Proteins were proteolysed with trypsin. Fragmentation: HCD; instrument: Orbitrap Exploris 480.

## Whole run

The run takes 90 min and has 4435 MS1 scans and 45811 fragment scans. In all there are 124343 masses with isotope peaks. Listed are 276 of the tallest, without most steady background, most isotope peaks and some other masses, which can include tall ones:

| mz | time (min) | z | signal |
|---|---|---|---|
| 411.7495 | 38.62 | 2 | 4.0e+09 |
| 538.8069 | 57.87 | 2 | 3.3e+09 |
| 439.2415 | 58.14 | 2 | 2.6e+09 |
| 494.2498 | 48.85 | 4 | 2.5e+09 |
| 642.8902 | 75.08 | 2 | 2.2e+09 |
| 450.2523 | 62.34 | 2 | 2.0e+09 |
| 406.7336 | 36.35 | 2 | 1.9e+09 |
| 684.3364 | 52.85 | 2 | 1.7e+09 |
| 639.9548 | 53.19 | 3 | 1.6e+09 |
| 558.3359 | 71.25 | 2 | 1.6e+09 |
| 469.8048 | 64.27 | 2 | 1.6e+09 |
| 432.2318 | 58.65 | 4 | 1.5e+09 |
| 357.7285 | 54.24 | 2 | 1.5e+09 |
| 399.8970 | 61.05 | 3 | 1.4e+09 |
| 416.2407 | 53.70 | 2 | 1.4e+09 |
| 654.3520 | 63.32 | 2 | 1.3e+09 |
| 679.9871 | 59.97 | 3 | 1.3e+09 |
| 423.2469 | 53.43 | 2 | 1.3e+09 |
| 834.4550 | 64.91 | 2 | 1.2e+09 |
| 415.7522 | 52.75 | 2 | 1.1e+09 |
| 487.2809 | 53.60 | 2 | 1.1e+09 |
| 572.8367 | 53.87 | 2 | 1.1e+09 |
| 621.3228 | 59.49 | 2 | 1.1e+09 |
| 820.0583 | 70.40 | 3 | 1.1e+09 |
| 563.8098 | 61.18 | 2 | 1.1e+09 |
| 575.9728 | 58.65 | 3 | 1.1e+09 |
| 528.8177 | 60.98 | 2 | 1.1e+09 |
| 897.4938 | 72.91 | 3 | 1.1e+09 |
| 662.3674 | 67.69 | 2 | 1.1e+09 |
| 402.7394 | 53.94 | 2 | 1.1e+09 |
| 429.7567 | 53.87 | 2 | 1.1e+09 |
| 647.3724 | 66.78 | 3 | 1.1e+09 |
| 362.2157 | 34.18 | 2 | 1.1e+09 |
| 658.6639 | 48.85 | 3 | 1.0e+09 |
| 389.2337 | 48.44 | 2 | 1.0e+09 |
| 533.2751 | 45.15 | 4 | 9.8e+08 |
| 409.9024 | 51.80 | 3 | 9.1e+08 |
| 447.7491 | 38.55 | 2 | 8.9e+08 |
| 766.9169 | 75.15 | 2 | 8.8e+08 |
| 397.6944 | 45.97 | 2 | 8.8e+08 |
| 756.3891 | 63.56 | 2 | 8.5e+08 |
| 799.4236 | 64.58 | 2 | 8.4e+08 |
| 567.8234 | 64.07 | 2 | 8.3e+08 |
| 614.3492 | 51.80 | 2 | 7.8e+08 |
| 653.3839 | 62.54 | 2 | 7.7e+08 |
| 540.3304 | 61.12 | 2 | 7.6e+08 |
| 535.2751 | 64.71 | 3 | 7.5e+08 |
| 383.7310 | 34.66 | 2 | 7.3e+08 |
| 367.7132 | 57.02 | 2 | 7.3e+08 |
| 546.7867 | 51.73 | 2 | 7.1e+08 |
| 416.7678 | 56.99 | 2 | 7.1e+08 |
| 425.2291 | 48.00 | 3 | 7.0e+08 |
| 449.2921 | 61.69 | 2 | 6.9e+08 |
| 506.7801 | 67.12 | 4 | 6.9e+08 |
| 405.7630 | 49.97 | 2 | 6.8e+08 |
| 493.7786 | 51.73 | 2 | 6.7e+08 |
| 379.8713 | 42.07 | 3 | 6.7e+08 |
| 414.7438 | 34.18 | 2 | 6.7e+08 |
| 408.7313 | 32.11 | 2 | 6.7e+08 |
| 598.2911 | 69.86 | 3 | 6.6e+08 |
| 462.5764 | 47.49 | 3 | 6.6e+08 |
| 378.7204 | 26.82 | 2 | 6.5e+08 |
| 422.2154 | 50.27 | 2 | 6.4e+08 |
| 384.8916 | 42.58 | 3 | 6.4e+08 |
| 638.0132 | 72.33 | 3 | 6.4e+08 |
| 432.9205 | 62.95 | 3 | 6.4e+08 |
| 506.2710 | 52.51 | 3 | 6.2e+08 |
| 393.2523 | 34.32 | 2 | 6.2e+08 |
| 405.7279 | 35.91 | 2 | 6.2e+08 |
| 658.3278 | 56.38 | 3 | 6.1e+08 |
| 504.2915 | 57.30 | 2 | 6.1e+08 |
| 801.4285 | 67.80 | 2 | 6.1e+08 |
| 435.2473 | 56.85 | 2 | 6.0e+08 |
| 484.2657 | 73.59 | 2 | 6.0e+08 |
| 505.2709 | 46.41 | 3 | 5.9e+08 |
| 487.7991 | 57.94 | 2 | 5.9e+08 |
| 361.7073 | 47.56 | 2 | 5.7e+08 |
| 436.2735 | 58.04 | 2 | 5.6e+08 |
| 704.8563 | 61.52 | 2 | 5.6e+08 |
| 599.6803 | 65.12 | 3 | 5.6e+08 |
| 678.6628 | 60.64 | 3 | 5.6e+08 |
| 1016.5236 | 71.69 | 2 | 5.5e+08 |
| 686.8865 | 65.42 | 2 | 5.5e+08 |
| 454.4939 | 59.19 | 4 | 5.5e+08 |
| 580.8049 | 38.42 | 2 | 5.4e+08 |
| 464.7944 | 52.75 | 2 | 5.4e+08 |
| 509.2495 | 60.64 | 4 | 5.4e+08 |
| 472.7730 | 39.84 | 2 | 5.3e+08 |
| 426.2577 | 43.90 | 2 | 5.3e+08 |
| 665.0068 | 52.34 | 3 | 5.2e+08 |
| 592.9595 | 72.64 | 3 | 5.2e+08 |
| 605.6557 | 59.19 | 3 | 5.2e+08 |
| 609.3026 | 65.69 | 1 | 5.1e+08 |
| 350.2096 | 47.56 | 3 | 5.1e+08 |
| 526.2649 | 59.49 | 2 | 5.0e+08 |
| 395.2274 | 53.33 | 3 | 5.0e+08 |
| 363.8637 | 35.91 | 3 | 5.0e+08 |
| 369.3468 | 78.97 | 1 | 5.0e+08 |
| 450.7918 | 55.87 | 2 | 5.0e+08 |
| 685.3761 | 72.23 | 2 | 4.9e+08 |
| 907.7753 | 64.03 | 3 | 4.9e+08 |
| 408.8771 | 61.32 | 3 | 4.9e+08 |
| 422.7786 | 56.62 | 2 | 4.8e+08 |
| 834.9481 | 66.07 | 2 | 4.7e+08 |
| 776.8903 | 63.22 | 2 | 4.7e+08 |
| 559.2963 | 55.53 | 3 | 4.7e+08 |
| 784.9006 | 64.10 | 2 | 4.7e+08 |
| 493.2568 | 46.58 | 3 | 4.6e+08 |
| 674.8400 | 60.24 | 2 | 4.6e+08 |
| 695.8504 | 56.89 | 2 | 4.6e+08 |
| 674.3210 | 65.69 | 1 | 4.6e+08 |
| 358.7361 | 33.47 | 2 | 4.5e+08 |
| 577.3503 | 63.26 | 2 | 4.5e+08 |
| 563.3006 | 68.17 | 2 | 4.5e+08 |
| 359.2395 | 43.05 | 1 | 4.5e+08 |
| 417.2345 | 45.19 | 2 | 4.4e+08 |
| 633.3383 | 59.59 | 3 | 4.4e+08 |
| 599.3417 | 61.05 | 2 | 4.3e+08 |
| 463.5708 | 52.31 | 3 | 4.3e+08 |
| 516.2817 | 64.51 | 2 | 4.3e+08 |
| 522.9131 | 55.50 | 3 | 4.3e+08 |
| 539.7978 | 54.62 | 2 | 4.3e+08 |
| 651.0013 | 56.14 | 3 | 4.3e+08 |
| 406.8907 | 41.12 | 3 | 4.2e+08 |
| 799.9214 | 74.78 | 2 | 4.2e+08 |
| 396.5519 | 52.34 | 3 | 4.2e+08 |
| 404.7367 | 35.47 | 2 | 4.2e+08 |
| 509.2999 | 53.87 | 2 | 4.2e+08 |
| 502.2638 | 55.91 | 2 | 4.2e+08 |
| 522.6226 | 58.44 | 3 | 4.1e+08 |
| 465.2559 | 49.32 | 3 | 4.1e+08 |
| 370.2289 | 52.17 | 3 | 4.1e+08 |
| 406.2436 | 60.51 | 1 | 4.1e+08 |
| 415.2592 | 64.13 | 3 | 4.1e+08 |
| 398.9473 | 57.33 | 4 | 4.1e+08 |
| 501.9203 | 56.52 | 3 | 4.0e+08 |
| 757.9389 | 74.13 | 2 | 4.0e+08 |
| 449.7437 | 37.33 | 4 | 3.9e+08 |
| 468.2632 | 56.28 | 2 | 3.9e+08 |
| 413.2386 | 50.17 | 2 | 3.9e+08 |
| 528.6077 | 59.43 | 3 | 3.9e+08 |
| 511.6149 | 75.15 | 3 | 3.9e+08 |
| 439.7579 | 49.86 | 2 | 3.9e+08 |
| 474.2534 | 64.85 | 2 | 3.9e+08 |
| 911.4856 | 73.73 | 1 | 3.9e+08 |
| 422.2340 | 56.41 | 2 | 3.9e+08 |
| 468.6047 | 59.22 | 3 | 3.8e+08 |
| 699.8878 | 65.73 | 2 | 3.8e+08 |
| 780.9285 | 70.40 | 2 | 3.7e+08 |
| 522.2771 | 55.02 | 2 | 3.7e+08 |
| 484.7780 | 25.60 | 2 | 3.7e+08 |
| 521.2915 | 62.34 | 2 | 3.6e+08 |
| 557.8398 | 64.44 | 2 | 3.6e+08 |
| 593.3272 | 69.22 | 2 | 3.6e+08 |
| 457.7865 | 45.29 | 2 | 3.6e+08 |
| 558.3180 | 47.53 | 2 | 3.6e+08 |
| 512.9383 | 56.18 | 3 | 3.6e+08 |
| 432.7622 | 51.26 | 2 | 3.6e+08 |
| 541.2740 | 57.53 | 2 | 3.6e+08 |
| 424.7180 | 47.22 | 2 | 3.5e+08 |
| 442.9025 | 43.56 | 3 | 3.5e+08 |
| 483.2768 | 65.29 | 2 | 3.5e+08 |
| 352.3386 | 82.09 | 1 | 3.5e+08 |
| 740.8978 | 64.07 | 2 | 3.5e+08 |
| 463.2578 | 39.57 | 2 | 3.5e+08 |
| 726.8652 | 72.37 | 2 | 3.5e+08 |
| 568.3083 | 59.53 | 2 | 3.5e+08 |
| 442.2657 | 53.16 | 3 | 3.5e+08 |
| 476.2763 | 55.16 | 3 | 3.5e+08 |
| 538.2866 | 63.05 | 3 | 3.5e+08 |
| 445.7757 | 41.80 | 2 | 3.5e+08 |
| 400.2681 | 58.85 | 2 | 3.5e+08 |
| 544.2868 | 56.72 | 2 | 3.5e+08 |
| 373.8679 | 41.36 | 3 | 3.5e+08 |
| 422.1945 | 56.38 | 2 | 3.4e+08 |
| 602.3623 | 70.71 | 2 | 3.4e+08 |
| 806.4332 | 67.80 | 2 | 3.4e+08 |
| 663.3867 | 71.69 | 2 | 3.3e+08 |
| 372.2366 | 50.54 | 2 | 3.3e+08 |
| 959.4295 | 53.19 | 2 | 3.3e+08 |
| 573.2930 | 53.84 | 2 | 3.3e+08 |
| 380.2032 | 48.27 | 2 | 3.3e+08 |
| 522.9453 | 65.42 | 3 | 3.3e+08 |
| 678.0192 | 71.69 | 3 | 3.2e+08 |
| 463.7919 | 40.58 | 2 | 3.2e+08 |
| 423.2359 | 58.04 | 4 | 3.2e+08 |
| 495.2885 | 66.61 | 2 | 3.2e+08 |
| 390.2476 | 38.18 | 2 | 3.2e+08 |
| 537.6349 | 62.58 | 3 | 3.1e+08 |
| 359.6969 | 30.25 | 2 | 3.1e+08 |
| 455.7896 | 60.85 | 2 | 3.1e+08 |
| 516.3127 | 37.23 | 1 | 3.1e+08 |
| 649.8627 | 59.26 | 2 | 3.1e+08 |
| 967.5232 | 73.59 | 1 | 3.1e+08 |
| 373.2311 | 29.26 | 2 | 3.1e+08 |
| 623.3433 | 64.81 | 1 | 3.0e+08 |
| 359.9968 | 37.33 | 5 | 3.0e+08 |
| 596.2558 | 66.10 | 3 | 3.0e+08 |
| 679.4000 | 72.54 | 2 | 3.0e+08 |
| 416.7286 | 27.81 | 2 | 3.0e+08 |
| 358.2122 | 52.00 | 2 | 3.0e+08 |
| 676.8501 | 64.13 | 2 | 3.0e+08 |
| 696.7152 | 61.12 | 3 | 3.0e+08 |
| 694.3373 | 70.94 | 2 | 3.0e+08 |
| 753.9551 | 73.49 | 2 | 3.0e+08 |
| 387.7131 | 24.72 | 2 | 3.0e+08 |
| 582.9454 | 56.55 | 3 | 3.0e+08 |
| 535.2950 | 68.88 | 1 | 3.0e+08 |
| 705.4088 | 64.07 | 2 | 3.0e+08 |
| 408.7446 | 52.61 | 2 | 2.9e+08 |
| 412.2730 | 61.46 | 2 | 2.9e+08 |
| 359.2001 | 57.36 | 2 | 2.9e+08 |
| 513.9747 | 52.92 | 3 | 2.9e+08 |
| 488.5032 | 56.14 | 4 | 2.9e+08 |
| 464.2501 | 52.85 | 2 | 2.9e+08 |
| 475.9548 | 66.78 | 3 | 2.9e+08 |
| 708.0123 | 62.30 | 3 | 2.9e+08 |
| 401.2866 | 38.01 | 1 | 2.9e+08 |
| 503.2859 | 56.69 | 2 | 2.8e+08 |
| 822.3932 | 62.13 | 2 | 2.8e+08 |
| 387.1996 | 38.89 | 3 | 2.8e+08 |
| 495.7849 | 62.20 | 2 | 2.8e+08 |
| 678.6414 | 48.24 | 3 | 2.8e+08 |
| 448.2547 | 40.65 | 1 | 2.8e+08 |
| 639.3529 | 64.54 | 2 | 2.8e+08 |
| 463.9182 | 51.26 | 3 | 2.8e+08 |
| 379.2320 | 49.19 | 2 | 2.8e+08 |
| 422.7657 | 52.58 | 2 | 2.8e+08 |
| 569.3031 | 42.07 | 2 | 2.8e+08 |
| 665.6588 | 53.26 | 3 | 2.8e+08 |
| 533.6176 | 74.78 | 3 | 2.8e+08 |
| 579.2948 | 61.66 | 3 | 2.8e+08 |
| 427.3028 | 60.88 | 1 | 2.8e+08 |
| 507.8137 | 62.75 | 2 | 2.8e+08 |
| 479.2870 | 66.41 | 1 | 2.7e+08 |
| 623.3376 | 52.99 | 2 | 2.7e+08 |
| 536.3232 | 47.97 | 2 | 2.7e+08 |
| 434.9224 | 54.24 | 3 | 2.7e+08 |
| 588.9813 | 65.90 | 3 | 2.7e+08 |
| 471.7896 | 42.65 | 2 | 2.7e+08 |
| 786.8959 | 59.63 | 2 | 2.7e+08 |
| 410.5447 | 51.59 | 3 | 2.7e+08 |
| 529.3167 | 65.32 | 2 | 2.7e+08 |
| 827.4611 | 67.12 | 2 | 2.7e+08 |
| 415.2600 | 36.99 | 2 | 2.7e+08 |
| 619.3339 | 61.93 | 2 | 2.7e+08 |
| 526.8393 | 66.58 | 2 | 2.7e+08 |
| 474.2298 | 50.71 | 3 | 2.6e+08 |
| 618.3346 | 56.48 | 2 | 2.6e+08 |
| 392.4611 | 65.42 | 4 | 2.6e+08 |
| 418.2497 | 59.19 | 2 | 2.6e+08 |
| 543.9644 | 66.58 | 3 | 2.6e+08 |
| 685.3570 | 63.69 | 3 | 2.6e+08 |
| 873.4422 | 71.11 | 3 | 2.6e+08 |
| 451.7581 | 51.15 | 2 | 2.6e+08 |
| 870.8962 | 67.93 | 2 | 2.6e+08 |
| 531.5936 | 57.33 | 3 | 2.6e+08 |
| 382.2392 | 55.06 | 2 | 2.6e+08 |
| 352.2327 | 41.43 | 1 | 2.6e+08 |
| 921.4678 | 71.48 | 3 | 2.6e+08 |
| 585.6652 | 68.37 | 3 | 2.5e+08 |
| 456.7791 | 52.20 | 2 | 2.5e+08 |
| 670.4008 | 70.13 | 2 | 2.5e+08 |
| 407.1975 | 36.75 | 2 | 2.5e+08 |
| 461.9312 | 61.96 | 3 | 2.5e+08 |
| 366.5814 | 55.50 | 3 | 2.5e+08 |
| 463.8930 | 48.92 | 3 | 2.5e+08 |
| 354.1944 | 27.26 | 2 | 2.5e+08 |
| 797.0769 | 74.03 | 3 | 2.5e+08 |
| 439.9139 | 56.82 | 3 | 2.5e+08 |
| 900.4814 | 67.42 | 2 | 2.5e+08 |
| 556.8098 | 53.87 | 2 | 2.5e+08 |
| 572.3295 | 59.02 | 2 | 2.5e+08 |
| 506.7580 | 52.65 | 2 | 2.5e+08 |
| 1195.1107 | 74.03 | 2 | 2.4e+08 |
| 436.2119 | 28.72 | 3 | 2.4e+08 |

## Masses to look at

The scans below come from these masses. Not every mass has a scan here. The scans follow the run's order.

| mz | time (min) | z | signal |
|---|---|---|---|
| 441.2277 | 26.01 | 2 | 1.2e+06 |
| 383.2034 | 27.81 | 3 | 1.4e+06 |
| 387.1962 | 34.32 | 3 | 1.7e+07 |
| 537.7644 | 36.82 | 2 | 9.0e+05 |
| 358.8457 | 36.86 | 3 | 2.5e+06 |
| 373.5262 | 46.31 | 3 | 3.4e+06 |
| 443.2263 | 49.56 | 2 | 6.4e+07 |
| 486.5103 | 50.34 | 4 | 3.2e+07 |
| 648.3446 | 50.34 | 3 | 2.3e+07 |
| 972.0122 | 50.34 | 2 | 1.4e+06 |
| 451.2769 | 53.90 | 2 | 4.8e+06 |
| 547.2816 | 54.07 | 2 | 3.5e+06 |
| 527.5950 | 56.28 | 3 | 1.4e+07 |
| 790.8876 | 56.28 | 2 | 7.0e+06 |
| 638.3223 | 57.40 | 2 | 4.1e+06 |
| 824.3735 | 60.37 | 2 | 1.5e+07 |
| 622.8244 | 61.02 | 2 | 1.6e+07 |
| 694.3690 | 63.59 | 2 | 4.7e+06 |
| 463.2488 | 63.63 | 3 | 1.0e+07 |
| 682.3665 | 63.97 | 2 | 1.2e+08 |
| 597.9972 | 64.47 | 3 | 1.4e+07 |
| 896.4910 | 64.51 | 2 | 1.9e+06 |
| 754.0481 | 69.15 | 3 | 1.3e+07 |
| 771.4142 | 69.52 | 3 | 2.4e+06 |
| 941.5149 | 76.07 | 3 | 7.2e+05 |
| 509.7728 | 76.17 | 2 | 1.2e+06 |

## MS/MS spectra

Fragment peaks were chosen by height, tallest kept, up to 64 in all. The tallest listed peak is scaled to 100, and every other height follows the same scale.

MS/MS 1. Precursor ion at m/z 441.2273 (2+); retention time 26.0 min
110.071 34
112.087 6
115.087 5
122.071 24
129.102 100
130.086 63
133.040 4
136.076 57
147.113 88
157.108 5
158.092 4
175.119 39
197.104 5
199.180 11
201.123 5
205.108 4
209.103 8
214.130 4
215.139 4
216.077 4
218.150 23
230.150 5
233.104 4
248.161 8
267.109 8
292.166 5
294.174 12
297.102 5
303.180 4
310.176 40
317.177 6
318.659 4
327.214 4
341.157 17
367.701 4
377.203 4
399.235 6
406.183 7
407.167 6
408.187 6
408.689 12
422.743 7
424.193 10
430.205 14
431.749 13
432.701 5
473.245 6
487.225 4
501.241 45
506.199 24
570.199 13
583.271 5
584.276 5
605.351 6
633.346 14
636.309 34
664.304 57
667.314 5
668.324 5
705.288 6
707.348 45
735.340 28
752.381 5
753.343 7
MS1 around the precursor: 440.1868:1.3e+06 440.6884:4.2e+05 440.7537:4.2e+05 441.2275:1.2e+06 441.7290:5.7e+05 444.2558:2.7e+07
Sequence: GRSEAYAK [confident, 98%]
Ions assigned:
m/z 147.113: y1
m/z 218.150: y2
m/z 668.324: y6
m/z 214.130: b2
m/z 430.205: b4
m/z 501.241: b5
m/z 664.304: b6
m/z 735.340: b7
m/z 129.102: y1-H2O
m/z 130.086: y1-NH3
m/z 201.123: y2-NH3
m/z 197.104: b2-NH3
m/z 473.245: a5
m/z 636.309: a6
m/z 707.348: a7
m/z 112.087: immonium R-NH3
m/z 136.076: immonium Y

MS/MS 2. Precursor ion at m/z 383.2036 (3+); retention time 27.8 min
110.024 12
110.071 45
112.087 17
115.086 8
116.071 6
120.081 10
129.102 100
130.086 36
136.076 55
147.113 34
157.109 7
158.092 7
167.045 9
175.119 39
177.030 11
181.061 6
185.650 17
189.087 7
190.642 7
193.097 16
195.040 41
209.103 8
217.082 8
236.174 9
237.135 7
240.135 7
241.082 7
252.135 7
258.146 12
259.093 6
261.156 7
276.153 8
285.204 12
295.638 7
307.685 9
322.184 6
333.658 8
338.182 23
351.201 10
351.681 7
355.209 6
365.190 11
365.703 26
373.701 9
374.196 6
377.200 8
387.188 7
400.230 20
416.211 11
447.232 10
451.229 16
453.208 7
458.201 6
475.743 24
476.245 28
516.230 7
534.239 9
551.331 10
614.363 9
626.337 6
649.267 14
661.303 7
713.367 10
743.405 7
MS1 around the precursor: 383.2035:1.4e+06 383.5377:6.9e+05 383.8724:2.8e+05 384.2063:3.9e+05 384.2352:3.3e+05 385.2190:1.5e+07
Sequence: RKLTDEEEK [confident, 99%]
Ions assigned:
m/z 147.113: y1
m/z 276.153: y2
m/z 534.239: y4
m/z 649.267: y5
m/z 285.204: b2
m/z 614.363: b5
m/z 307.685: b5++
m/z 743.405: b6
m/z 129.102: y1-H2O
m/z 130.086: y1-NH3
m/z 258.146: y2-H2O
m/z 387.188: y3-H2O
m/z 516.230: y4-H2O
m/z 190.642: b3-H2O++
m/z 377.200: parent-H2O+++
m/z 112.087: immonium R-NH3

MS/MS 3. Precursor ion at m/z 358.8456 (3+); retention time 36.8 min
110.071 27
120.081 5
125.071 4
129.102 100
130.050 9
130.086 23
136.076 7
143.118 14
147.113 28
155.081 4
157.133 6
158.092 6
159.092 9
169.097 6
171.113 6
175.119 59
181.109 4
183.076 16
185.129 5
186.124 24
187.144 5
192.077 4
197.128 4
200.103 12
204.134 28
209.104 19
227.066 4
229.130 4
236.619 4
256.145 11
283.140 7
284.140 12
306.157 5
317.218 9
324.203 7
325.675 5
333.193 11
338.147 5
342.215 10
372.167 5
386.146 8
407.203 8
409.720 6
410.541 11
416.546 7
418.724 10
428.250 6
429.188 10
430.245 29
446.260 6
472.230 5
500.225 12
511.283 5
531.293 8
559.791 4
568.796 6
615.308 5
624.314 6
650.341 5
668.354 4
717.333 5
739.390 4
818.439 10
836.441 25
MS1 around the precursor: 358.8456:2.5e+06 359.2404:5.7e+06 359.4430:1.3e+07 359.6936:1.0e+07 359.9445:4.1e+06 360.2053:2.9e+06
Sequence: AHYGAEEIGK [confident, 99%]
Ions assigned:
m/z 147.113: y1
m/z 204.134: y2
m/z 317.218: y3
m/z 446.260: y4
m/z 209.104: b2
m/z 372.167: b3
m/z 429.188: b4
m/z 500.225: b5
m/z 129.102: y1-H2O
m/z 130.086: y1-NH3
m/z 186.124: y2-H2O
m/z 428.250: y4-H2O
m/z 181.109: a2
m/z 472.230: a5
m/z 110.071: immonium H
m/z 136.076: immonium Y
Likely interfering peptide: VAQDGKPAHTPWK, 4+, precursor 359.44. Ions: b2 171.113, y2 333.193, y3 430.245, y4 531.293, y5 668.354, y6 739.390, y7 836.441

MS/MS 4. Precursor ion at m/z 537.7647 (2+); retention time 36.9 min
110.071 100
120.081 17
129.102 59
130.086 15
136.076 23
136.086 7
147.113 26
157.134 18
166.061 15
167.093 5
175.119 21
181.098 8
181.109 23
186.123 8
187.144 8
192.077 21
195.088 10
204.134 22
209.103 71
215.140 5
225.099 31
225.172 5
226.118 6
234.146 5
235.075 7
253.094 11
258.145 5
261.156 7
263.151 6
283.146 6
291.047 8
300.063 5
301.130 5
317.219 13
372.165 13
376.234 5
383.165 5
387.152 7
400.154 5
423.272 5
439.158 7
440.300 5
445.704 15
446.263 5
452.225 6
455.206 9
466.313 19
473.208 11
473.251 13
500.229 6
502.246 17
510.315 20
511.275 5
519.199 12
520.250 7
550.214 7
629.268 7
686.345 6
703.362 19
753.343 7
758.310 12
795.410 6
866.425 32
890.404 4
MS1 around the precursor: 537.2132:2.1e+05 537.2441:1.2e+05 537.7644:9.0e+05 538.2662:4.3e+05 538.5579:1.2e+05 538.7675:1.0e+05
Same neutral mass as scan 3, in a different charge state and at about the same time. Recurring here: scan 3's b2, b3, b5, y1, y2, y3 and y4.
Sequence: AHYGAEEIGK [confident, 99%]
Ions assigned:
m/z 147.113: y1
m/z 204.134: y2
m/z 317.219: y3
m/z 446.263: y4
m/z 703.362: y7
m/z 866.425: y8
m/z 502.246: y9++
m/z 209.103: b2
m/z 372.165: b3
m/z 500.229: b5
m/z 629.268: b6
m/z 758.310: b7
m/z 129.102: y1-H2O
m/z 130.086: y1-NH3
m/z 186.123: y2-H2O
m/z 181.109: a2
m/z 301.130: int HY
m/z 387.152: int GAEE
m/z 110.071: immonium H
m/z 136.076: immonium Y

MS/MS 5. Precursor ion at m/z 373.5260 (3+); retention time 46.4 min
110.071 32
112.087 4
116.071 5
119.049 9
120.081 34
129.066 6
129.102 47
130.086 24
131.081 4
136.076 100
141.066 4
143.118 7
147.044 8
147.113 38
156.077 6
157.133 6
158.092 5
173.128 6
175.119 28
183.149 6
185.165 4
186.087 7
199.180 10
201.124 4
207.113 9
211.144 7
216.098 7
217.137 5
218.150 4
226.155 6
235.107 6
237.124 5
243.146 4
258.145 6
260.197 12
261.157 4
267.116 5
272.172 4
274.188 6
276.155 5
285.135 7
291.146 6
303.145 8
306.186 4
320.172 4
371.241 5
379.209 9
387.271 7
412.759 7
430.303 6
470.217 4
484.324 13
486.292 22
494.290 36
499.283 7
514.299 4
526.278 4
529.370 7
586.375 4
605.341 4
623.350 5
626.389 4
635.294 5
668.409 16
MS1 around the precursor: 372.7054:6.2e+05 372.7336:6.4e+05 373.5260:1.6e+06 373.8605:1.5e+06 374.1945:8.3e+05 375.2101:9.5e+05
Sequence: YANFHPLEK [confident, 99%]
Ions assigned:
m/z 147.113: y1
m/z 276.155: y2
m/z 486.292: y4
m/z 623.350: y5
m/z 235.107: b2
m/z 129.102: y1-H2O
m/z 130.086: y1-NH3
m/z 258.145: y2-H2O
m/z 605.341: y5-H2O
m/z 207.113: a2
m/z 158.092: int AN-CO
m/z 183.149: int PL-CO
m/z 186.087: int AN
m/z 211.144: int PL
m/z 285.135: int FH
m/z 470.217: int ANFH
m/z 110.071: immonium H
m/z 120.081: immonium F
m/z 136.076: immonium Y
Likely interfering peptide: MYRPSPLVR, 3+, precursor 373.54. Ions: y1 175.119, y2 274.188, y3 387.271, y4 484.324, b5 635.294, y6 668.409

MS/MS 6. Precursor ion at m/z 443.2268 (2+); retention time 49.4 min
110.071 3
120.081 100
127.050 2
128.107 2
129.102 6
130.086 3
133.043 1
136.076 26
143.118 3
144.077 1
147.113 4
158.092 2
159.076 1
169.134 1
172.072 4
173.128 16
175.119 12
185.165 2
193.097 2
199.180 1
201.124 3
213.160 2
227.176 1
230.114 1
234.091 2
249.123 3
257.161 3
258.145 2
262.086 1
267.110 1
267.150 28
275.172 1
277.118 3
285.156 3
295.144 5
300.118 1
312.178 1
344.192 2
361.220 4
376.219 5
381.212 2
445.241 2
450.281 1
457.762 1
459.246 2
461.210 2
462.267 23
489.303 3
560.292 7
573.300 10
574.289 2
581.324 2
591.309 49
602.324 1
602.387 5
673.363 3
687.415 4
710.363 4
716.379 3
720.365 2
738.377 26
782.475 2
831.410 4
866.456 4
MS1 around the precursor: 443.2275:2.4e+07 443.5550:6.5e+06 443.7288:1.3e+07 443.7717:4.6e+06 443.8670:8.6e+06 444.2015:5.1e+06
Sequence: FFETSVR [confident, 98%]
Ions assigned:
m/z 175.119: y1
m/z 361.220: y3
m/z 462.267: y4
m/z 591.309: y5
m/z 738.377: y6
m/z 295.144: b2
m/z 158.092: y1-NH3
m/z 257.161: y2-NH3
m/z 344.192: y3-NH3
m/z 445.241: y4-NH3
m/z 573.300: y5-H2O
m/z 574.289: y5-NH3
m/z 720.365: y6-H2O
m/z 267.150: a2
m/z 249.123: int FE-CO
m/z 277.118: int FE
m/z 120.081: immonium F
Likely interfering peptide: NGLLITQK, 2+, precursor 443.77. Ions: y1 147.113, b2 172.072, y2 275.172, b3 285.156, y3 376.219, y4 489.303, y5 602.387

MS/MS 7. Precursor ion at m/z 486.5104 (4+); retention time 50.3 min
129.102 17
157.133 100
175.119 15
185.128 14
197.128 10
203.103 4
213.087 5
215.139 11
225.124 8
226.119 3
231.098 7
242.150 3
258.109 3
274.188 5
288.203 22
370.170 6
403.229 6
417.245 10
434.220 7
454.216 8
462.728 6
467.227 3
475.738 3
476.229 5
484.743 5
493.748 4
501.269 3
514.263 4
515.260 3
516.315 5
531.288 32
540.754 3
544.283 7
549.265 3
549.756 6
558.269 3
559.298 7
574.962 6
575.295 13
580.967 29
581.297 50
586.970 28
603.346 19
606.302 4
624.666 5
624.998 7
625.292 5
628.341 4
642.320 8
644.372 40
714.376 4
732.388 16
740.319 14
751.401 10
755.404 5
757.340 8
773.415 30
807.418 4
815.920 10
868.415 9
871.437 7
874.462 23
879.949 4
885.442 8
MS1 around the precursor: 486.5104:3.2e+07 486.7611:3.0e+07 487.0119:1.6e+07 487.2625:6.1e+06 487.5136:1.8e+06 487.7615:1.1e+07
Sequence: AIQELRDDKTELNELR [confident, 99%]
Ions assigned:
m/z 175.119: y1
m/z 288.203: y2
m/z 417.245: y3
m/z 531.288: y4
m/z 644.372: y5
m/z 773.415: y6
m/z 874.462: y7
m/z 559.298: y9++
m/z 751.401: y12++
m/z 501.269: y12+++
m/z 815.920: y13++
m/z 544.283: y13+++
m/z 879.949: y14++
m/z 586.970: y14+++
m/z 624.666: y15+++
m/z 185.128: b2
m/z 514.263: y4-NH3
m/z 755.404: y6-H2O
m/z 871.437: y14-NH3++
m/z 462.728: b8-NH3++
m/z 157.133: a2
m/z 203.103: int TE-CO
m/z 213.087: int TE-H2O
m/z 231.098: int TE
m/z 242.150: int IQ
m/z 258.109: int QE
m/z 515.260: int RDDK
m/z 624.998: y15+++ M+1

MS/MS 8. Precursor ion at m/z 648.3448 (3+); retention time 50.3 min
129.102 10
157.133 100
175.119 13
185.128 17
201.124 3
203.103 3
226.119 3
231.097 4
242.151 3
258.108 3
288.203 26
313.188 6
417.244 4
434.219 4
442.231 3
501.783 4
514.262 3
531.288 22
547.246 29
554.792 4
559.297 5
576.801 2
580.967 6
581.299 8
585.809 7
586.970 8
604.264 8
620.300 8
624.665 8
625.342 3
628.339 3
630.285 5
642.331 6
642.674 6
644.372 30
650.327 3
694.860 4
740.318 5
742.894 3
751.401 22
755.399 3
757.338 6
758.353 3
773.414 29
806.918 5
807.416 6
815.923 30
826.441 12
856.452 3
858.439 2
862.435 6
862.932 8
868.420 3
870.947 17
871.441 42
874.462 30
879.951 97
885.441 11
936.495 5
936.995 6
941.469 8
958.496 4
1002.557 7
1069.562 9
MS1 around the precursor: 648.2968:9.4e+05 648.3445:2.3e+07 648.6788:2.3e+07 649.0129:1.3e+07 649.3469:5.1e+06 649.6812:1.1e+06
The same neutral mass as scan 7, at another charge and at about the same time. Recurring here: that scan's y6, y7, y9++, y12++, y13++, y14++, y14+++ and y15+++.
Sequence: AIQELRDDKTELNELR [confident, 99%]
Ions assigned:
m/z 175.119: y1
m/z 288.203: y2
m/z 417.244: y3
m/z 531.288: y4
m/z 644.372: y5
m/z 773.414: y6
m/z 874.462: y7
m/z 1002.557: y8
m/z 501.783: y8++
m/z 559.297: y9++
m/z 694.860: y11++
m/z 751.401: y12++
m/z 815.923: y13++
m/z 879.951: y14++
m/z 586.970: y14+++
m/z 936.495: y15++
m/z 624.665: y15+++
m/z 185.128: b2
m/z 313.188: b3
m/z 442.231: b4
m/z 826.441: b7
m/z 941.469: b8
m/z 1069.562: b9
m/z 585.809: b10++
m/z 650.327: b11++
m/z 514.262: y4-NH3
m/z 755.399: y6-H2O
m/z 856.452: y7-H2O
m/z 742.894: y12-NH3++
m/z 806.918: y13-H2O++
m/z 807.416: y13-NH3++
m/z 870.947: y14-H2O++
m/z 871.441: y14-NH3++
m/z 576.801: b10-H2O++
m/z 157.133: a2
m/z 642.674: parent-NH3+++
m/z 203.103: int TE-CO
m/z 231.097: int TE
m/z 242.151: int IQ
m/z 258.108: int QE
m/z 936.995: y15++ M+1

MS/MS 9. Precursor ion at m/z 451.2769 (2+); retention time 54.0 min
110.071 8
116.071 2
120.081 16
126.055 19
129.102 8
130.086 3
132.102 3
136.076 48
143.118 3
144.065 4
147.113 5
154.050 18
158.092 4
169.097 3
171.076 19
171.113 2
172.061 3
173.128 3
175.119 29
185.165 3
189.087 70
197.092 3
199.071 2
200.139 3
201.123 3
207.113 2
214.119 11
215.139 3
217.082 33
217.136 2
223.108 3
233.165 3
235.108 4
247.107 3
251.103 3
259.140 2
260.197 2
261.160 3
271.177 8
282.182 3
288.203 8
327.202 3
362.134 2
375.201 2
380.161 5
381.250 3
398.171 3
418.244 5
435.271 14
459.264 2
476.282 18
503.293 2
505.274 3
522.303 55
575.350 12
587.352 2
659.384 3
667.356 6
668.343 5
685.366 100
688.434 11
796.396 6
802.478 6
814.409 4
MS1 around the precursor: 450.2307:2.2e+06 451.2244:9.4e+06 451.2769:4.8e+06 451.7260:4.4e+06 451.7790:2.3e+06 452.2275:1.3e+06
Sequence: VNLVSITR [fairly confident, 90%]
Ions assigned:
m/z 175.119: y1
m/z 476.282: y4
m/z 575.350: y5
m/z 688.434: y6
m/z 802.478: y7
m/z 214.119: b2
m/z 327.202: b3
m/z 158.092: y1-NH3
m/z 259.140: y2-NH3
m/z 197.092: b2-NH3

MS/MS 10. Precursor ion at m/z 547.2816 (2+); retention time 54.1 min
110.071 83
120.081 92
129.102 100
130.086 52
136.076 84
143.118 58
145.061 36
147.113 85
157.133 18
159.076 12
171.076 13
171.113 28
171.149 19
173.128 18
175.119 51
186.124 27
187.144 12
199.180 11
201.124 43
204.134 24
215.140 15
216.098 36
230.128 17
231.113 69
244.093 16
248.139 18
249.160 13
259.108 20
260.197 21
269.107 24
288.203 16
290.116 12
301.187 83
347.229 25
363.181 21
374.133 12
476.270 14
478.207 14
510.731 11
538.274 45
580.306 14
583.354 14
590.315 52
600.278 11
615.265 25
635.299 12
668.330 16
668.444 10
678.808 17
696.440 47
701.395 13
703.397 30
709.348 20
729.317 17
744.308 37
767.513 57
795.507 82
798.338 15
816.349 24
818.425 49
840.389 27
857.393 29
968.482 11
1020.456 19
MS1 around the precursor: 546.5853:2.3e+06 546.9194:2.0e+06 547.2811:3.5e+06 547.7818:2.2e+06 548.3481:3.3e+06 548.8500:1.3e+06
Sequence: QFDLNESIK [confident, 99%]
Ions assigned:
m/z 147.113: y1
m/z 260.197: y2
m/z 347.229: y3
m/z 476.270: y4
m/z 590.315: y5
m/z 703.397: y6
m/z 818.425: y7
m/z 129.102: y1-H2O
m/z 130.086: y1-NH3
m/z 230.128: y4-NH3++
m/z 259.108: b2-NH3
m/z 374.133: b3-NH3
m/z 600.278: b5-H2O
m/z 729.317: b6-H2O
m/z 816.349: b7-H2O
m/z 248.139: a2
m/z 538.274: parent-H2O++
m/z 120.081: immonium F

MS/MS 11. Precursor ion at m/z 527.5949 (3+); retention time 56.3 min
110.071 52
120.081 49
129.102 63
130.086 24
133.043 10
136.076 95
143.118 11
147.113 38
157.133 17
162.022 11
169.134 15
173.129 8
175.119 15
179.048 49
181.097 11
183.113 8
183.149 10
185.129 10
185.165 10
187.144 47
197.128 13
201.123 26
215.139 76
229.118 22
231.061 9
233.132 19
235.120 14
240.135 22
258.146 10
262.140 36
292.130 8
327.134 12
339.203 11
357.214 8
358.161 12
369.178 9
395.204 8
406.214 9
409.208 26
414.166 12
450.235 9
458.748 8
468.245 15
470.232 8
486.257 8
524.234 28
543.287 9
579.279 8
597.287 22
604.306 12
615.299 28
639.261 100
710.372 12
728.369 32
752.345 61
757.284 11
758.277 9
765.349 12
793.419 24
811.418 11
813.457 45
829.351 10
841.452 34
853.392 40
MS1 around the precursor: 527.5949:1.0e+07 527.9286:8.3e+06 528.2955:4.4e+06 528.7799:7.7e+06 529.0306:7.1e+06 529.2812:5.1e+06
Sequence: EKVEEITIDDFDK [confident, 99%]
Ions assigned:
m/z 147.113: y1
m/z 262.140: y2
m/z 409.208: y3
m/z 524.234: y4
m/z 639.261: y5
m/z 752.345: y6
m/z 853.392: y7
m/z 258.146: b2
m/z 357.214: b3
m/z 486.257: b4
m/z 615.299: b5
m/z 129.102: y1-H2O
m/z 130.086: y1-NH3
m/z 240.135: b2-H2O
m/z 339.203: b3-H2O
m/z 468.245: b4-H2O
m/z 235.120: b4-NH3++
m/z 597.287: b5-H2O
m/z 710.372: b6-H2O
m/z 811.418: b7-H2O
m/z 406.214: b7-H2O++
m/z 187.144: int IT-CO
m/z 197.128: int IT-H2O
m/z 201.123: int VE-CO
m/z 215.139: int IT
m/z 229.118: int VE
m/z 231.061: int DD
m/z 358.161: int VEE
m/z 120.081: immonium F

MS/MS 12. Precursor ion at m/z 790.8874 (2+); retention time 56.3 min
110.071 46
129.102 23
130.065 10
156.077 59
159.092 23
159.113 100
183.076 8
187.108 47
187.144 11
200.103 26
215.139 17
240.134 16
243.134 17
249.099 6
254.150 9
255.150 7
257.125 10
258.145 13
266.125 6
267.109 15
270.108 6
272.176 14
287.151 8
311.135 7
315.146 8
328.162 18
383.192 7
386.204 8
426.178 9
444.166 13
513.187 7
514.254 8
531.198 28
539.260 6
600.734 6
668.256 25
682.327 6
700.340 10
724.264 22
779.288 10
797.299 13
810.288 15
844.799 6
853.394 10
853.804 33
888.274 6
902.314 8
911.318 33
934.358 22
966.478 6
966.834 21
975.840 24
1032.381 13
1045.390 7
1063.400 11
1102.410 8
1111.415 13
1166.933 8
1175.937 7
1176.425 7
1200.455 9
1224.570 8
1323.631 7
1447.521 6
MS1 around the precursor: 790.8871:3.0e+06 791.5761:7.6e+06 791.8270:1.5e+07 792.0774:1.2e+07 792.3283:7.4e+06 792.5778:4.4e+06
Sequence: EKVEEITIDDFDK [fairly confident, 90%]
Ions assigned:
m/z 853.394: y7
m/z 966.478: y8
m/z 1224.570: y10
m/z 1323.631: y11
m/z 258.145: b2
m/z 129.102: y1-H2O
m/z 539.260: y9-H2O++
m/z 240.134: b2-H2O
Likely interfering peptide: SVAQQWLEGTLEDSGDSC[Carbamidomethyl]HEHEHSC[Carbamidomethyl]QH, 4+, precursor 791.58. Ions: y1 156.077, b2 187.108, b4 386.204, y3 444.166, y4 531.198, y5 668.256, b6 700.340, y6 797.299, y7 934.358, y8 1063.400, y9 1200.455, y11 1447.521

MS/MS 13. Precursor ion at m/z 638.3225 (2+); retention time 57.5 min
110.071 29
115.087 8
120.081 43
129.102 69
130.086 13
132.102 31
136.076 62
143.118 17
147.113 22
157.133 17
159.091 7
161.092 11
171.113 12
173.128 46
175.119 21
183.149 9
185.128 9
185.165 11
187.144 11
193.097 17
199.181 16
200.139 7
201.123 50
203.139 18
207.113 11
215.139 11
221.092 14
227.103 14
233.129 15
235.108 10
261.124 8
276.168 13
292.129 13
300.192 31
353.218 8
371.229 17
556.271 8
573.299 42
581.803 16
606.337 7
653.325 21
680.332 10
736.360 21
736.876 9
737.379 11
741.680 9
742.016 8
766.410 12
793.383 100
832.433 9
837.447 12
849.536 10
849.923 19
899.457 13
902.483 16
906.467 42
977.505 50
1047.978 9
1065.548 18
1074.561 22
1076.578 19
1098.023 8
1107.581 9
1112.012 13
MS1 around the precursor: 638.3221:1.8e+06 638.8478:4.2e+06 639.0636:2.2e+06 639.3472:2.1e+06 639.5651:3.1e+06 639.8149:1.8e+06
Sequence: GYAFAIGGGTYAK [confident, 99%]
Ions assigned:
m/z 147.113: y1
m/z 653.325: y7
m/z 766.410: y8
m/z 837.447: y9
m/z 221.092: b2
m/z 292.129: b3
m/z 129.102: y1-H2O
m/z 130.086: y1-NH3
m/z 200.139: y2-H2O
m/z 201.123: y2-NH3
m/z 193.097: a2
m/z 120.081: immonium F
m/z 136.076: immonium Y

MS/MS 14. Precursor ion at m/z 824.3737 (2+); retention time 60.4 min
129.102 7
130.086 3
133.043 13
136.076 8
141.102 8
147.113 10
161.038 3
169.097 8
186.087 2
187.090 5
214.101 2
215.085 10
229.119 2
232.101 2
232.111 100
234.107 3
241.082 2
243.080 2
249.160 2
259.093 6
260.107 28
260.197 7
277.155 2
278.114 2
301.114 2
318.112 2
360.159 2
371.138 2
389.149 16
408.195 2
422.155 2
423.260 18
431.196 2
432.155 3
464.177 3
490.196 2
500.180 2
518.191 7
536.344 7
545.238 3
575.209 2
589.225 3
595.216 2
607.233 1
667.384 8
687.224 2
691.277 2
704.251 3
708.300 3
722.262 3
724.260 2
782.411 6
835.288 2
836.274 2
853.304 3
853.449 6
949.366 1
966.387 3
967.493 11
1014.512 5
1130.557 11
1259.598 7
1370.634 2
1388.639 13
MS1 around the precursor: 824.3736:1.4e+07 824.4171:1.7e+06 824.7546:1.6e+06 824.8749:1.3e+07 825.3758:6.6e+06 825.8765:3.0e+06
Sequence: C[Carbamidomethyl]VEEYNADMIYLK [confident, 99%]
Ions assigned:
m/z 147.113: y1
m/z 260.197: y2
m/z 423.260: y3
m/z 536.344: y4
m/z 667.384: y5
m/z 782.411: y6
m/z 853.449: y7
m/z 967.493: y8
m/z 1130.557: y9
m/z 1259.598: y10
m/z 1388.639: y11
m/z 260.107: b2
m/z 389.149: b3
m/z 518.191: b4
m/z 129.102: y1-H2O
m/z 130.086: y1-NH3
m/z 1370.634: y11-H2O
m/z 371.138: b3-H2O
m/z 500.180: b4-H2O
m/z 133.043: a1
m/z 232.111: a2
m/z 490.196: a4
m/z 186.087: int NA
m/z 229.119: int VE
m/z 241.082: int EE-H2O
m/z 249.160: int IY-CO
m/z 259.093: int EE
m/z 277.155: int IY
m/z 278.114: int YN
m/z 301.114: int NAD
m/z 318.112: int ADM
m/z 360.159: int DMI
m/z 408.195: int MIY
m/z 422.155: int EEY
m/z 431.196: int ADMI
m/z 432.155: int NADM
m/z 464.177: int YNAD
m/z 136.076: immonium Y

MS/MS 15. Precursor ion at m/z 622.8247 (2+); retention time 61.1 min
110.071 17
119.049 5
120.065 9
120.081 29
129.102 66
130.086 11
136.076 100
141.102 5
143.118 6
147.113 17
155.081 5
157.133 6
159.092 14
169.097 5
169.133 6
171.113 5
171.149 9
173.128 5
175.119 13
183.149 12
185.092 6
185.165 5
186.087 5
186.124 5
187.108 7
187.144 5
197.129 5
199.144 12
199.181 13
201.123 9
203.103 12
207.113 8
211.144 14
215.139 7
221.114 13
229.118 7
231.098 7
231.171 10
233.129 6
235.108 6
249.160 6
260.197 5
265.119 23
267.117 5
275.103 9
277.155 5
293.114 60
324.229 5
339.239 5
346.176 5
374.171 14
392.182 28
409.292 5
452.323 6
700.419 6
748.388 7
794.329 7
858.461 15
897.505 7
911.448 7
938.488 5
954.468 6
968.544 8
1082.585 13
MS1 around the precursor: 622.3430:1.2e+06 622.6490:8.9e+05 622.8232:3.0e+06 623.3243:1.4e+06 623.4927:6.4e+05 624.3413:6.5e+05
Sequence: not identified

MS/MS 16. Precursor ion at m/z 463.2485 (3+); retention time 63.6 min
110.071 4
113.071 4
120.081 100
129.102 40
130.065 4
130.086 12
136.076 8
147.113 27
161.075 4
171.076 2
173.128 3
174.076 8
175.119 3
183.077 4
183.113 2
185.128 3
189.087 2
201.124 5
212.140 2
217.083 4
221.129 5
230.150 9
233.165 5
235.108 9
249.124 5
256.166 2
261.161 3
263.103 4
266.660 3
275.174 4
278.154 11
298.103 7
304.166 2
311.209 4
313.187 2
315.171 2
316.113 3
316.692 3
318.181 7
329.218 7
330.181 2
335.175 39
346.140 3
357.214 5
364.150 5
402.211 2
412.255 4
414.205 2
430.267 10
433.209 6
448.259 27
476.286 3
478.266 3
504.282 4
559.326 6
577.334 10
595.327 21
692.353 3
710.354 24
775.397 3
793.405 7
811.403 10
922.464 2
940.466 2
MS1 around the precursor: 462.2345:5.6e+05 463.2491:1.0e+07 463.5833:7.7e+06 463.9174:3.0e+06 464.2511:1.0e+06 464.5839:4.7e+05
Sequence: TKVTFTDFLGMK [confident, 99%]
Ions assigned:
m/z 147.113: y1
m/z 278.154: y2
m/z 335.175: y3
m/z 448.259: y4
m/z 595.327: y5
m/z 710.354: y6
m/z 811.403: y7
m/z 230.150: b2
m/z 329.218: b3
m/z 430.267: b4
m/z 577.334: b5
m/z 793.405: b7
m/z 129.102: y1-H2O
m/z 130.086: y1-NH3
m/z 212.140: b2-H2O
m/z 311.209: b3-H2O
m/z 412.255: b4-H2O
m/z 559.326: b5-H2O
m/z 775.397: b7-H2O
m/z 922.464: b8-H2O
m/z 173.128: int VT-CO
m/z 183.113: int VT-H2O
m/z 189.087: int TD-CO
m/z 201.124: int VT
m/z 217.083: int TD
m/z 221.129: int TF-CO
m/z 233.165: int FL-CO
m/z 235.108: int DF-CO
m/z 249.124: int TF
m/z 261.161: int FL
m/z 263.103: int DF
m/z 318.181: int FLG
m/z 346.140: int FTD-H2O
m/z 364.150: int FTD
m/z 433.209: int DFLG
m/z 476.286: int KVTF
m/z 120.081: immonium F

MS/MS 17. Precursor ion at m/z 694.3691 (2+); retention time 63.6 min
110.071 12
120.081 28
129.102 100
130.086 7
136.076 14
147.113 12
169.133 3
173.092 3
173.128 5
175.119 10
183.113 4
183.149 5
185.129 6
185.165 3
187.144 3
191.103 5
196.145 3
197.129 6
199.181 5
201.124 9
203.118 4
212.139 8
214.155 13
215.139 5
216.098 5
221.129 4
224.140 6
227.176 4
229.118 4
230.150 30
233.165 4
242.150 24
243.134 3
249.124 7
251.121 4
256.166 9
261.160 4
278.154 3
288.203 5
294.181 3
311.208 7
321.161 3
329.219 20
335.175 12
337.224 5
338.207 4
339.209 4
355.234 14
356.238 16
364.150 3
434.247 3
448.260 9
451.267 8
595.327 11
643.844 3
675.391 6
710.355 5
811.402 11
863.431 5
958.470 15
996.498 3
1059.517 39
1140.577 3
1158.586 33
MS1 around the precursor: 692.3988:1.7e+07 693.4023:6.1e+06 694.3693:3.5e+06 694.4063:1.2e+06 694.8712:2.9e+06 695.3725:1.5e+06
Same neutral mass as scan 16, in a different charge state and at about the same time. The peaks in common include that scan's b3, y1, y2, y3, y4, y5, y6 and y7.
Sequence: TKVTFTDFLGMK [confident, 99%]
Ions assigned:
m/z 147.113: y1
m/z 278.154: y2
m/z 335.175: y3
m/z 448.260: y4
m/z 595.327: y5
m/z 710.355: y6
m/z 811.402: y7
m/z 958.470: y8
m/z 1059.517: y9
m/z 1158.586: y10
m/z 643.844: y11++
m/z 230.150: b2
m/z 329.219: b3
m/z 129.102: y1-H2O
m/z 130.086: y1-NH3
m/z 1140.577: y10-H2O
m/z 212.139: b2-H2O
m/z 311.208: b3-H2O
m/z 173.128: int VT-CO
m/z 183.113: int VT-H2O
m/z 201.124: int VT
m/z 221.129: int TF-CO
m/z 233.165: int FL-CO
m/z 249.124: int TF
m/z 261.160: int FL
m/z 364.150: int FTD
m/z 120.081: immonium F

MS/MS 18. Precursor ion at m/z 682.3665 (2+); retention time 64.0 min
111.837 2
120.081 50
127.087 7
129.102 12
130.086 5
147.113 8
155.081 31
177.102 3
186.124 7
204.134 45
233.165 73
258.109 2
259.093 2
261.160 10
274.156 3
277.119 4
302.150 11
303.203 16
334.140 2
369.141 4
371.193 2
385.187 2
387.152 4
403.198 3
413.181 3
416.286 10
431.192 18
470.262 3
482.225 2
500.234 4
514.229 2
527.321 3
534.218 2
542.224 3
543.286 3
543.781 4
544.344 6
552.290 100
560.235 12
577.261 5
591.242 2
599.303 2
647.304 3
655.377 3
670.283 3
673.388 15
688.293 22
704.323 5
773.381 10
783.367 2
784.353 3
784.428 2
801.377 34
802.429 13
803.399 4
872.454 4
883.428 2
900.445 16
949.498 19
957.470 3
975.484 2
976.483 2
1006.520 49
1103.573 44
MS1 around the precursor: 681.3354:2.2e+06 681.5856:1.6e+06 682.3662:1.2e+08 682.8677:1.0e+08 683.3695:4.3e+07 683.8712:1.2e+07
Sequence: FIPGFEEQLVGK [confident, 99%]
Ions assigned:
m/z 147.113: y1
m/z 204.134: y2
m/z 303.203: y3
m/z 416.286: y4
m/z 544.344: y5
m/z 673.388: y6
m/z 802.429: y7
m/z 949.498: y8
m/z 1006.520: y9
m/z 1103.573: y10
m/z 552.290: y10++
m/z 261.160: b2
m/z 129.102: y1-H2O
m/z 130.086: y1-NH3
m/z 186.124: y2-H2O
m/z 527.321: y5-NH3
m/z 655.377: y6-H2O
m/z 543.286: y10-H2O++
m/z 543.781: y10-NH3++
m/z 233.165: a2
m/z 127.087: int PG-CO
m/z 155.081: int PG
m/z 258.109: int EQ
m/z 259.093: int EE
m/z 277.119: int FE
m/z 302.150: int PGF
m/z 334.140: int GFE
m/z 369.141: int EEQ-H2O
m/z 371.193: int EQL
m/z 387.152: int EEQ
m/z 431.192: int PGFE
m/z 470.262: int EQLV
m/z 500.234: int EEQL
m/z 534.218: int FEEQ
m/z 560.235: int PGFEE
m/z 688.293: int PGFEEQ
m/z 120.081: immonium F

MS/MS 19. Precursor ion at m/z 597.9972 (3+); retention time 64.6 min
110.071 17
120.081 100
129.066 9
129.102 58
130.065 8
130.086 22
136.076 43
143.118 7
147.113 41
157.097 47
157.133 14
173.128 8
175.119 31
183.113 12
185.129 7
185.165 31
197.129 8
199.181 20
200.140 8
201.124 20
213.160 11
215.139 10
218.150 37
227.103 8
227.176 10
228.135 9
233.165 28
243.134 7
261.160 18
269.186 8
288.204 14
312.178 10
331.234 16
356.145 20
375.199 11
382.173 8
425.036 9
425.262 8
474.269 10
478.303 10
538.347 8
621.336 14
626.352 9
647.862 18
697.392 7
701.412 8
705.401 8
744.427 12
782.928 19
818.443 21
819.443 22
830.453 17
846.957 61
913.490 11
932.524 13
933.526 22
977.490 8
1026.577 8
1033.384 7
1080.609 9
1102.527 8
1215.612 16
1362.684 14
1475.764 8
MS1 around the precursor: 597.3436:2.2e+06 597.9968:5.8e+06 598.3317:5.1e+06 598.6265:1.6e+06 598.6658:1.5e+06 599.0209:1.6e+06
Sequence: VGAGNVVDREGFLFLAK [confident, 99%]
Ions assigned:
m/z 147.113: y1
m/z 218.150: y2
m/z 331.234: y3
m/z 478.303: y4
m/z 647.862: y11++
m/z 697.392: y12++
m/z 782.928: y14++
m/z 818.443: y15++
m/z 846.957: y16++
m/z 157.097: b2
m/z 228.135: b3
m/z 130.086: y1-NH3
m/z 201.124: y2-NH3
m/z 382.173: b5-NH3
m/z 129.102: a2
m/z 200.140: a3
m/z 129.066: int GA
m/z 157.133: int LA-CO
m/z 185.129: int LA
m/z 233.165: int FL-CO
m/z 261.160: int FL
m/z 120.081: immonium F
Likely interfering peptide: IVDDMELM[Oxidation]EYLIHR, 3+, precursor 598.29. Ions: y1 175.119, b2 213.160, y2 312.178, y3 425.262, y4 538.347, y5 701.412, y6 830.453, y7 977.490

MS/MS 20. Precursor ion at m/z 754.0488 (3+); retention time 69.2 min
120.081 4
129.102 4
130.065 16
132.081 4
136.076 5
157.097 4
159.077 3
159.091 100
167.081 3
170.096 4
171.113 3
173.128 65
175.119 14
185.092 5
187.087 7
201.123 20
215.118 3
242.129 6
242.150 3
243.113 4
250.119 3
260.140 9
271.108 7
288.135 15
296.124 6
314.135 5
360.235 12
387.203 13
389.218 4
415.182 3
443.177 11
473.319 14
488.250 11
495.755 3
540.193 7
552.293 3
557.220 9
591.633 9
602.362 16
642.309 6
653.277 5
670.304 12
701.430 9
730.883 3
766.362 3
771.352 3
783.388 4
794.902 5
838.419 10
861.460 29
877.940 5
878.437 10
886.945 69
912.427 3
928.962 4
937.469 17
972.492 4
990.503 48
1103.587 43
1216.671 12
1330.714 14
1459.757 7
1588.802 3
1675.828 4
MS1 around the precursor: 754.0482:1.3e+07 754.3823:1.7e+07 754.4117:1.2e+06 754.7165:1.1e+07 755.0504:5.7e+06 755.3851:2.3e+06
Sequence: SLWTPSEENLLEC[Carbamidomethyl]VELGKR [confident, 99%]
Ions assigned:
m/z 175.119: y1
m/z 360.235: y3
m/z 473.319: y4
m/z 602.362: y5
m/z 701.430: y6
m/z 861.460: y7
m/z 990.503: y8
m/z 495.755: y8++
m/z 1103.587: y9
m/z 552.293: y9++
m/z 1216.671: y10
m/z 1330.714: y11
m/z 1459.757: y12
m/z 1588.802: y13
m/z 794.902: y13++
m/z 1675.828: y14
m/z 838.419: y14++
m/z 886.945: y15++
m/z 937.469: y16++
m/z 201.123: b2
m/z 387.203: b3
m/z 488.250: b4
m/z 972.492: y8-H2O
m/z 877.940: y15-H2O++
m/z 878.437: y15-NH3++
m/z 928.962: y16-NH3++
m/z 173.128: a2
m/z 157.097: int PS-CO
m/z 167.081: int PS-H2O
m/z 171.113: int LG
m/z 185.092: int PS
m/z 260.140: int WT-CO
m/z 288.135: int WT
m/z 296.124: int PSE-H2O
m/z 314.135: int PSE
m/z 415.182: int TPSE
m/z 443.177: int PSEE
m/z 557.220: int PSEEN
m/z 670.304: int PSEENL
m/z 159.091: immonium W

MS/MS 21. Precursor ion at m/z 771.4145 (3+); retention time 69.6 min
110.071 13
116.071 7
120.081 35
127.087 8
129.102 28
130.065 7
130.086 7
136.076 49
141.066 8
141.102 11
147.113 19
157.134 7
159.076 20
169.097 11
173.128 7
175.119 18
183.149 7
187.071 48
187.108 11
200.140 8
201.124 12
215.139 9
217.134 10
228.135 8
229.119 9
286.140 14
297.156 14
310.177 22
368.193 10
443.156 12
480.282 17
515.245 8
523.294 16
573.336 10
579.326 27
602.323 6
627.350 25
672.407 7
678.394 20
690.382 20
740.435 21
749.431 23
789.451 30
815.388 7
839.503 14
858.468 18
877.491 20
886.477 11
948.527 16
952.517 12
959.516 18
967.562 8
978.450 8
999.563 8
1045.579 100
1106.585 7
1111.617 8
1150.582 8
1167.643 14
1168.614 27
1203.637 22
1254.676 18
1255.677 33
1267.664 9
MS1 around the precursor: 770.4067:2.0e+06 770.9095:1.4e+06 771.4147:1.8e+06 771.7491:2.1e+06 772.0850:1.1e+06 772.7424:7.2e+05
Sequence: KYDVALVYSEVPAQAVGVFTR [confident, 99%]
Ions assigned:
m/z 175.119: y1
m/z 579.326: y5
m/z 678.394: y6
m/z 749.431: y7
m/z 877.491: y8
m/z 948.527: y9
m/z 1045.579: y10
m/z 523.294: y10++
m/z 690.382: b6
m/z 789.451: b7
m/z 952.517: b8
m/z 1267.664: b11
m/z 1255.677: y12-H2O
m/z 1150.582: b10-H2O
m/z 141.102: int PA-CO
m/z 169.097: int PA
m/z 201.124: int EV-CO
m/z 228.135: int AVG
m/z 229.119: int EV
m/z 286.140: int DVA
m/z 297.156: int PAQ
m/z 368.193: int PAQA
m/z 120.081: immonium F
m/z 136.076: immonium Y

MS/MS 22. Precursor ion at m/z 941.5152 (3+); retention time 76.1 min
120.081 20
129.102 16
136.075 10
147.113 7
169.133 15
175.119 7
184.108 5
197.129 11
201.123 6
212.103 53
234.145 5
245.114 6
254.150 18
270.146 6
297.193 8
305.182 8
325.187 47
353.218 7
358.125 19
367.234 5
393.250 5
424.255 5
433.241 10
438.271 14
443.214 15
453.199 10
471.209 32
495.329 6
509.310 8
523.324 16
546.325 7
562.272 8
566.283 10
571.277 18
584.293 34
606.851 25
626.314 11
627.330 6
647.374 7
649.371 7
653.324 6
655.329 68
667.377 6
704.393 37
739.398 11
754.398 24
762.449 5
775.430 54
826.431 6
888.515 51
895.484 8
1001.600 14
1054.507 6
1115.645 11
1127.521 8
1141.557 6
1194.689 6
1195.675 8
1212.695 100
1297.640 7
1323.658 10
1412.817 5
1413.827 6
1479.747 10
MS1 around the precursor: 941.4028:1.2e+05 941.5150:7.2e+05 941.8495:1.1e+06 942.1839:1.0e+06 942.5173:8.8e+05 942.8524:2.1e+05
Sequence: GVPVGLGSDISGGNSLSIPNIIAGTIQASK [confident, 98%]
Ions assigned:
m/z 147.113: y1
m/z 234.145: y2
m/z 305.182: y3
m/z 433.241: y4
m/z 546.325: y5
m/z 647.374: y6
m/z 704.393: y7
m/z 775.430: y8
m/z 888.515: y9
m/z 1001.600: y10
m/z 1115.645: y11
m/z 1212.695: y12
m/z 606.851: y12++
m/z 1412.817: y14
m/z 254.150: b3
m/z 353.218: b4
m/z 523.324: b6
m/z 667.377: b8
m/z 895.484: b10
m/z 1297.640: b15
m/z 1194.689: y12-H2O
m/z 1195.675: y12-NH3
m/z 649.371: b8-H2O
m/z 1479.747: b17-H2O
m/z 129.102: a2
m/z 495.329: a6
m/z 169.133: int VP-CO
m/z 184.108: int PN-CO
m/z 197.129: int VP
m/z 201.123: int IS
m/z 212.103: int PN
m/z 325.187: int IPN
m/z 367.234: int PVGL
m/z 424.255: int PVGLG
m/z 438.271: int IPNI
m/z 509.310: int PNIIA
m/z 1413.827: y14 M+1

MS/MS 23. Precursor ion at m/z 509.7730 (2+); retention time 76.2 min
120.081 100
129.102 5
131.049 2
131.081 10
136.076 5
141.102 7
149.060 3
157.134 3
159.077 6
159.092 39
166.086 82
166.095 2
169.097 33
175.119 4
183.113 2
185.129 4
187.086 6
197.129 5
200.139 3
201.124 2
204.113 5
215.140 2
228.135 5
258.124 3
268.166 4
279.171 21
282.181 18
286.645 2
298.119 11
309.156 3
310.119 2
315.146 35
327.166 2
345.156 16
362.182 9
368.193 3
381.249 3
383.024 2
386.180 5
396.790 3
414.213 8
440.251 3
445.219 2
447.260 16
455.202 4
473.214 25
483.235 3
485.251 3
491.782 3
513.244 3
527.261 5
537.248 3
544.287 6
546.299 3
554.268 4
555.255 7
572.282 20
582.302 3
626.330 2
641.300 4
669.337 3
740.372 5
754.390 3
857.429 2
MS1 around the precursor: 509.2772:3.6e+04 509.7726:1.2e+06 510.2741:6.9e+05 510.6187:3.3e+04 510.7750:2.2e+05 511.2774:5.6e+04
Sequence: SAWQVPALF [confident, 99%]
Ions assigned:
m/z 166.086: y1
m/z 279.171: y2
m/z 447.260: y4
m/z 159.077: b2
m/z 345.156: b3
m/z 473.214: b4
m/z 572.282: b5
m/z 669.337: b6
m/z 740.372: b7
m/z 455.202: b4-H2O
m/z 554.268: b5-H2O
m/z 555.255: b5-NH3
m/z 131.081: a2
m/z 445.219: a4
m/z 544.287: a5
m/z 141.102: int PA-CO
m/z 157.134: int AL-CO
m/z 169.097: int PA
m/z 185.129: int AL
m/z 197.129: int VP
m/z 200.139: int QV-CO
m/z 228.135: int QV
m/z 258.124: int AW
m/z 268.166: int VPA
m/z 282.181: int PAL
m/z 315.146: int WQ
m/z 381.249: int VPAL
m/z 386.180: int AWQ
m/z 414.213: int WQV
m/z 485.251: int AWQV
m/z 120.081: immonium F
m/z 159.092: immonium W

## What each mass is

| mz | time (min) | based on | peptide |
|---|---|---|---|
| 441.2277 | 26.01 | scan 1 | GRSEAYAK |
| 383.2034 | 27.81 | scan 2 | RKLTDEEEK |
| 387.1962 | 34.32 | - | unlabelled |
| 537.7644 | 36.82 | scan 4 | AHYGAEEIGK |
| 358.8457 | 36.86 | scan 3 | AHYGAEEIGK |
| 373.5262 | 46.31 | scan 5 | YANFHPLEK |
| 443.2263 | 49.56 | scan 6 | FFETSVR |
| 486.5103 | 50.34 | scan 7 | AIQELRDDKTELNELR |
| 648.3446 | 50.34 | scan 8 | AIQELRDDKTELNELR |
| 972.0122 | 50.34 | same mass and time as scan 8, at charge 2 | AIQELRDDKTELNELR |
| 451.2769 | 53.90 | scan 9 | VNLVSITR |
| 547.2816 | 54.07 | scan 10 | QFDLNESIK |
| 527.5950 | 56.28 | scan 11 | EKVEEITIDDFDK |
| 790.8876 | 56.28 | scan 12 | EKVEEITIDDFDK |
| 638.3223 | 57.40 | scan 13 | GYAFAIGGGTYAK |
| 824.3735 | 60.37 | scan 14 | C[Carbamidomethyl]VEEYNADMIYLK |
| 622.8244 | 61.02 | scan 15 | unlabelled |
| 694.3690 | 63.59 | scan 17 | TKVTFTDFLGMK |
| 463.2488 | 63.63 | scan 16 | TKVTFTDFLGMK |
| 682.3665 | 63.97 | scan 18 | FIPGFEEQLVGK |
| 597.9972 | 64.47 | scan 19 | VGAGNVVDREGFLFLAK |
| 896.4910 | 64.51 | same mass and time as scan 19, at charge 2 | VGAGNVVDREGFLFLAK |
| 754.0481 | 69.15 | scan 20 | SLWTPSEENLLEC[Carbamidomethyl]VELGKR |
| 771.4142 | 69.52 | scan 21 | KYDVALVYSEVPAQAVGVFTR |
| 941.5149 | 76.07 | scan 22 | GVPVGLGSDISGGNSLSIPNIIAGTIQASK |
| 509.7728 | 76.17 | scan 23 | SAWQVPALF |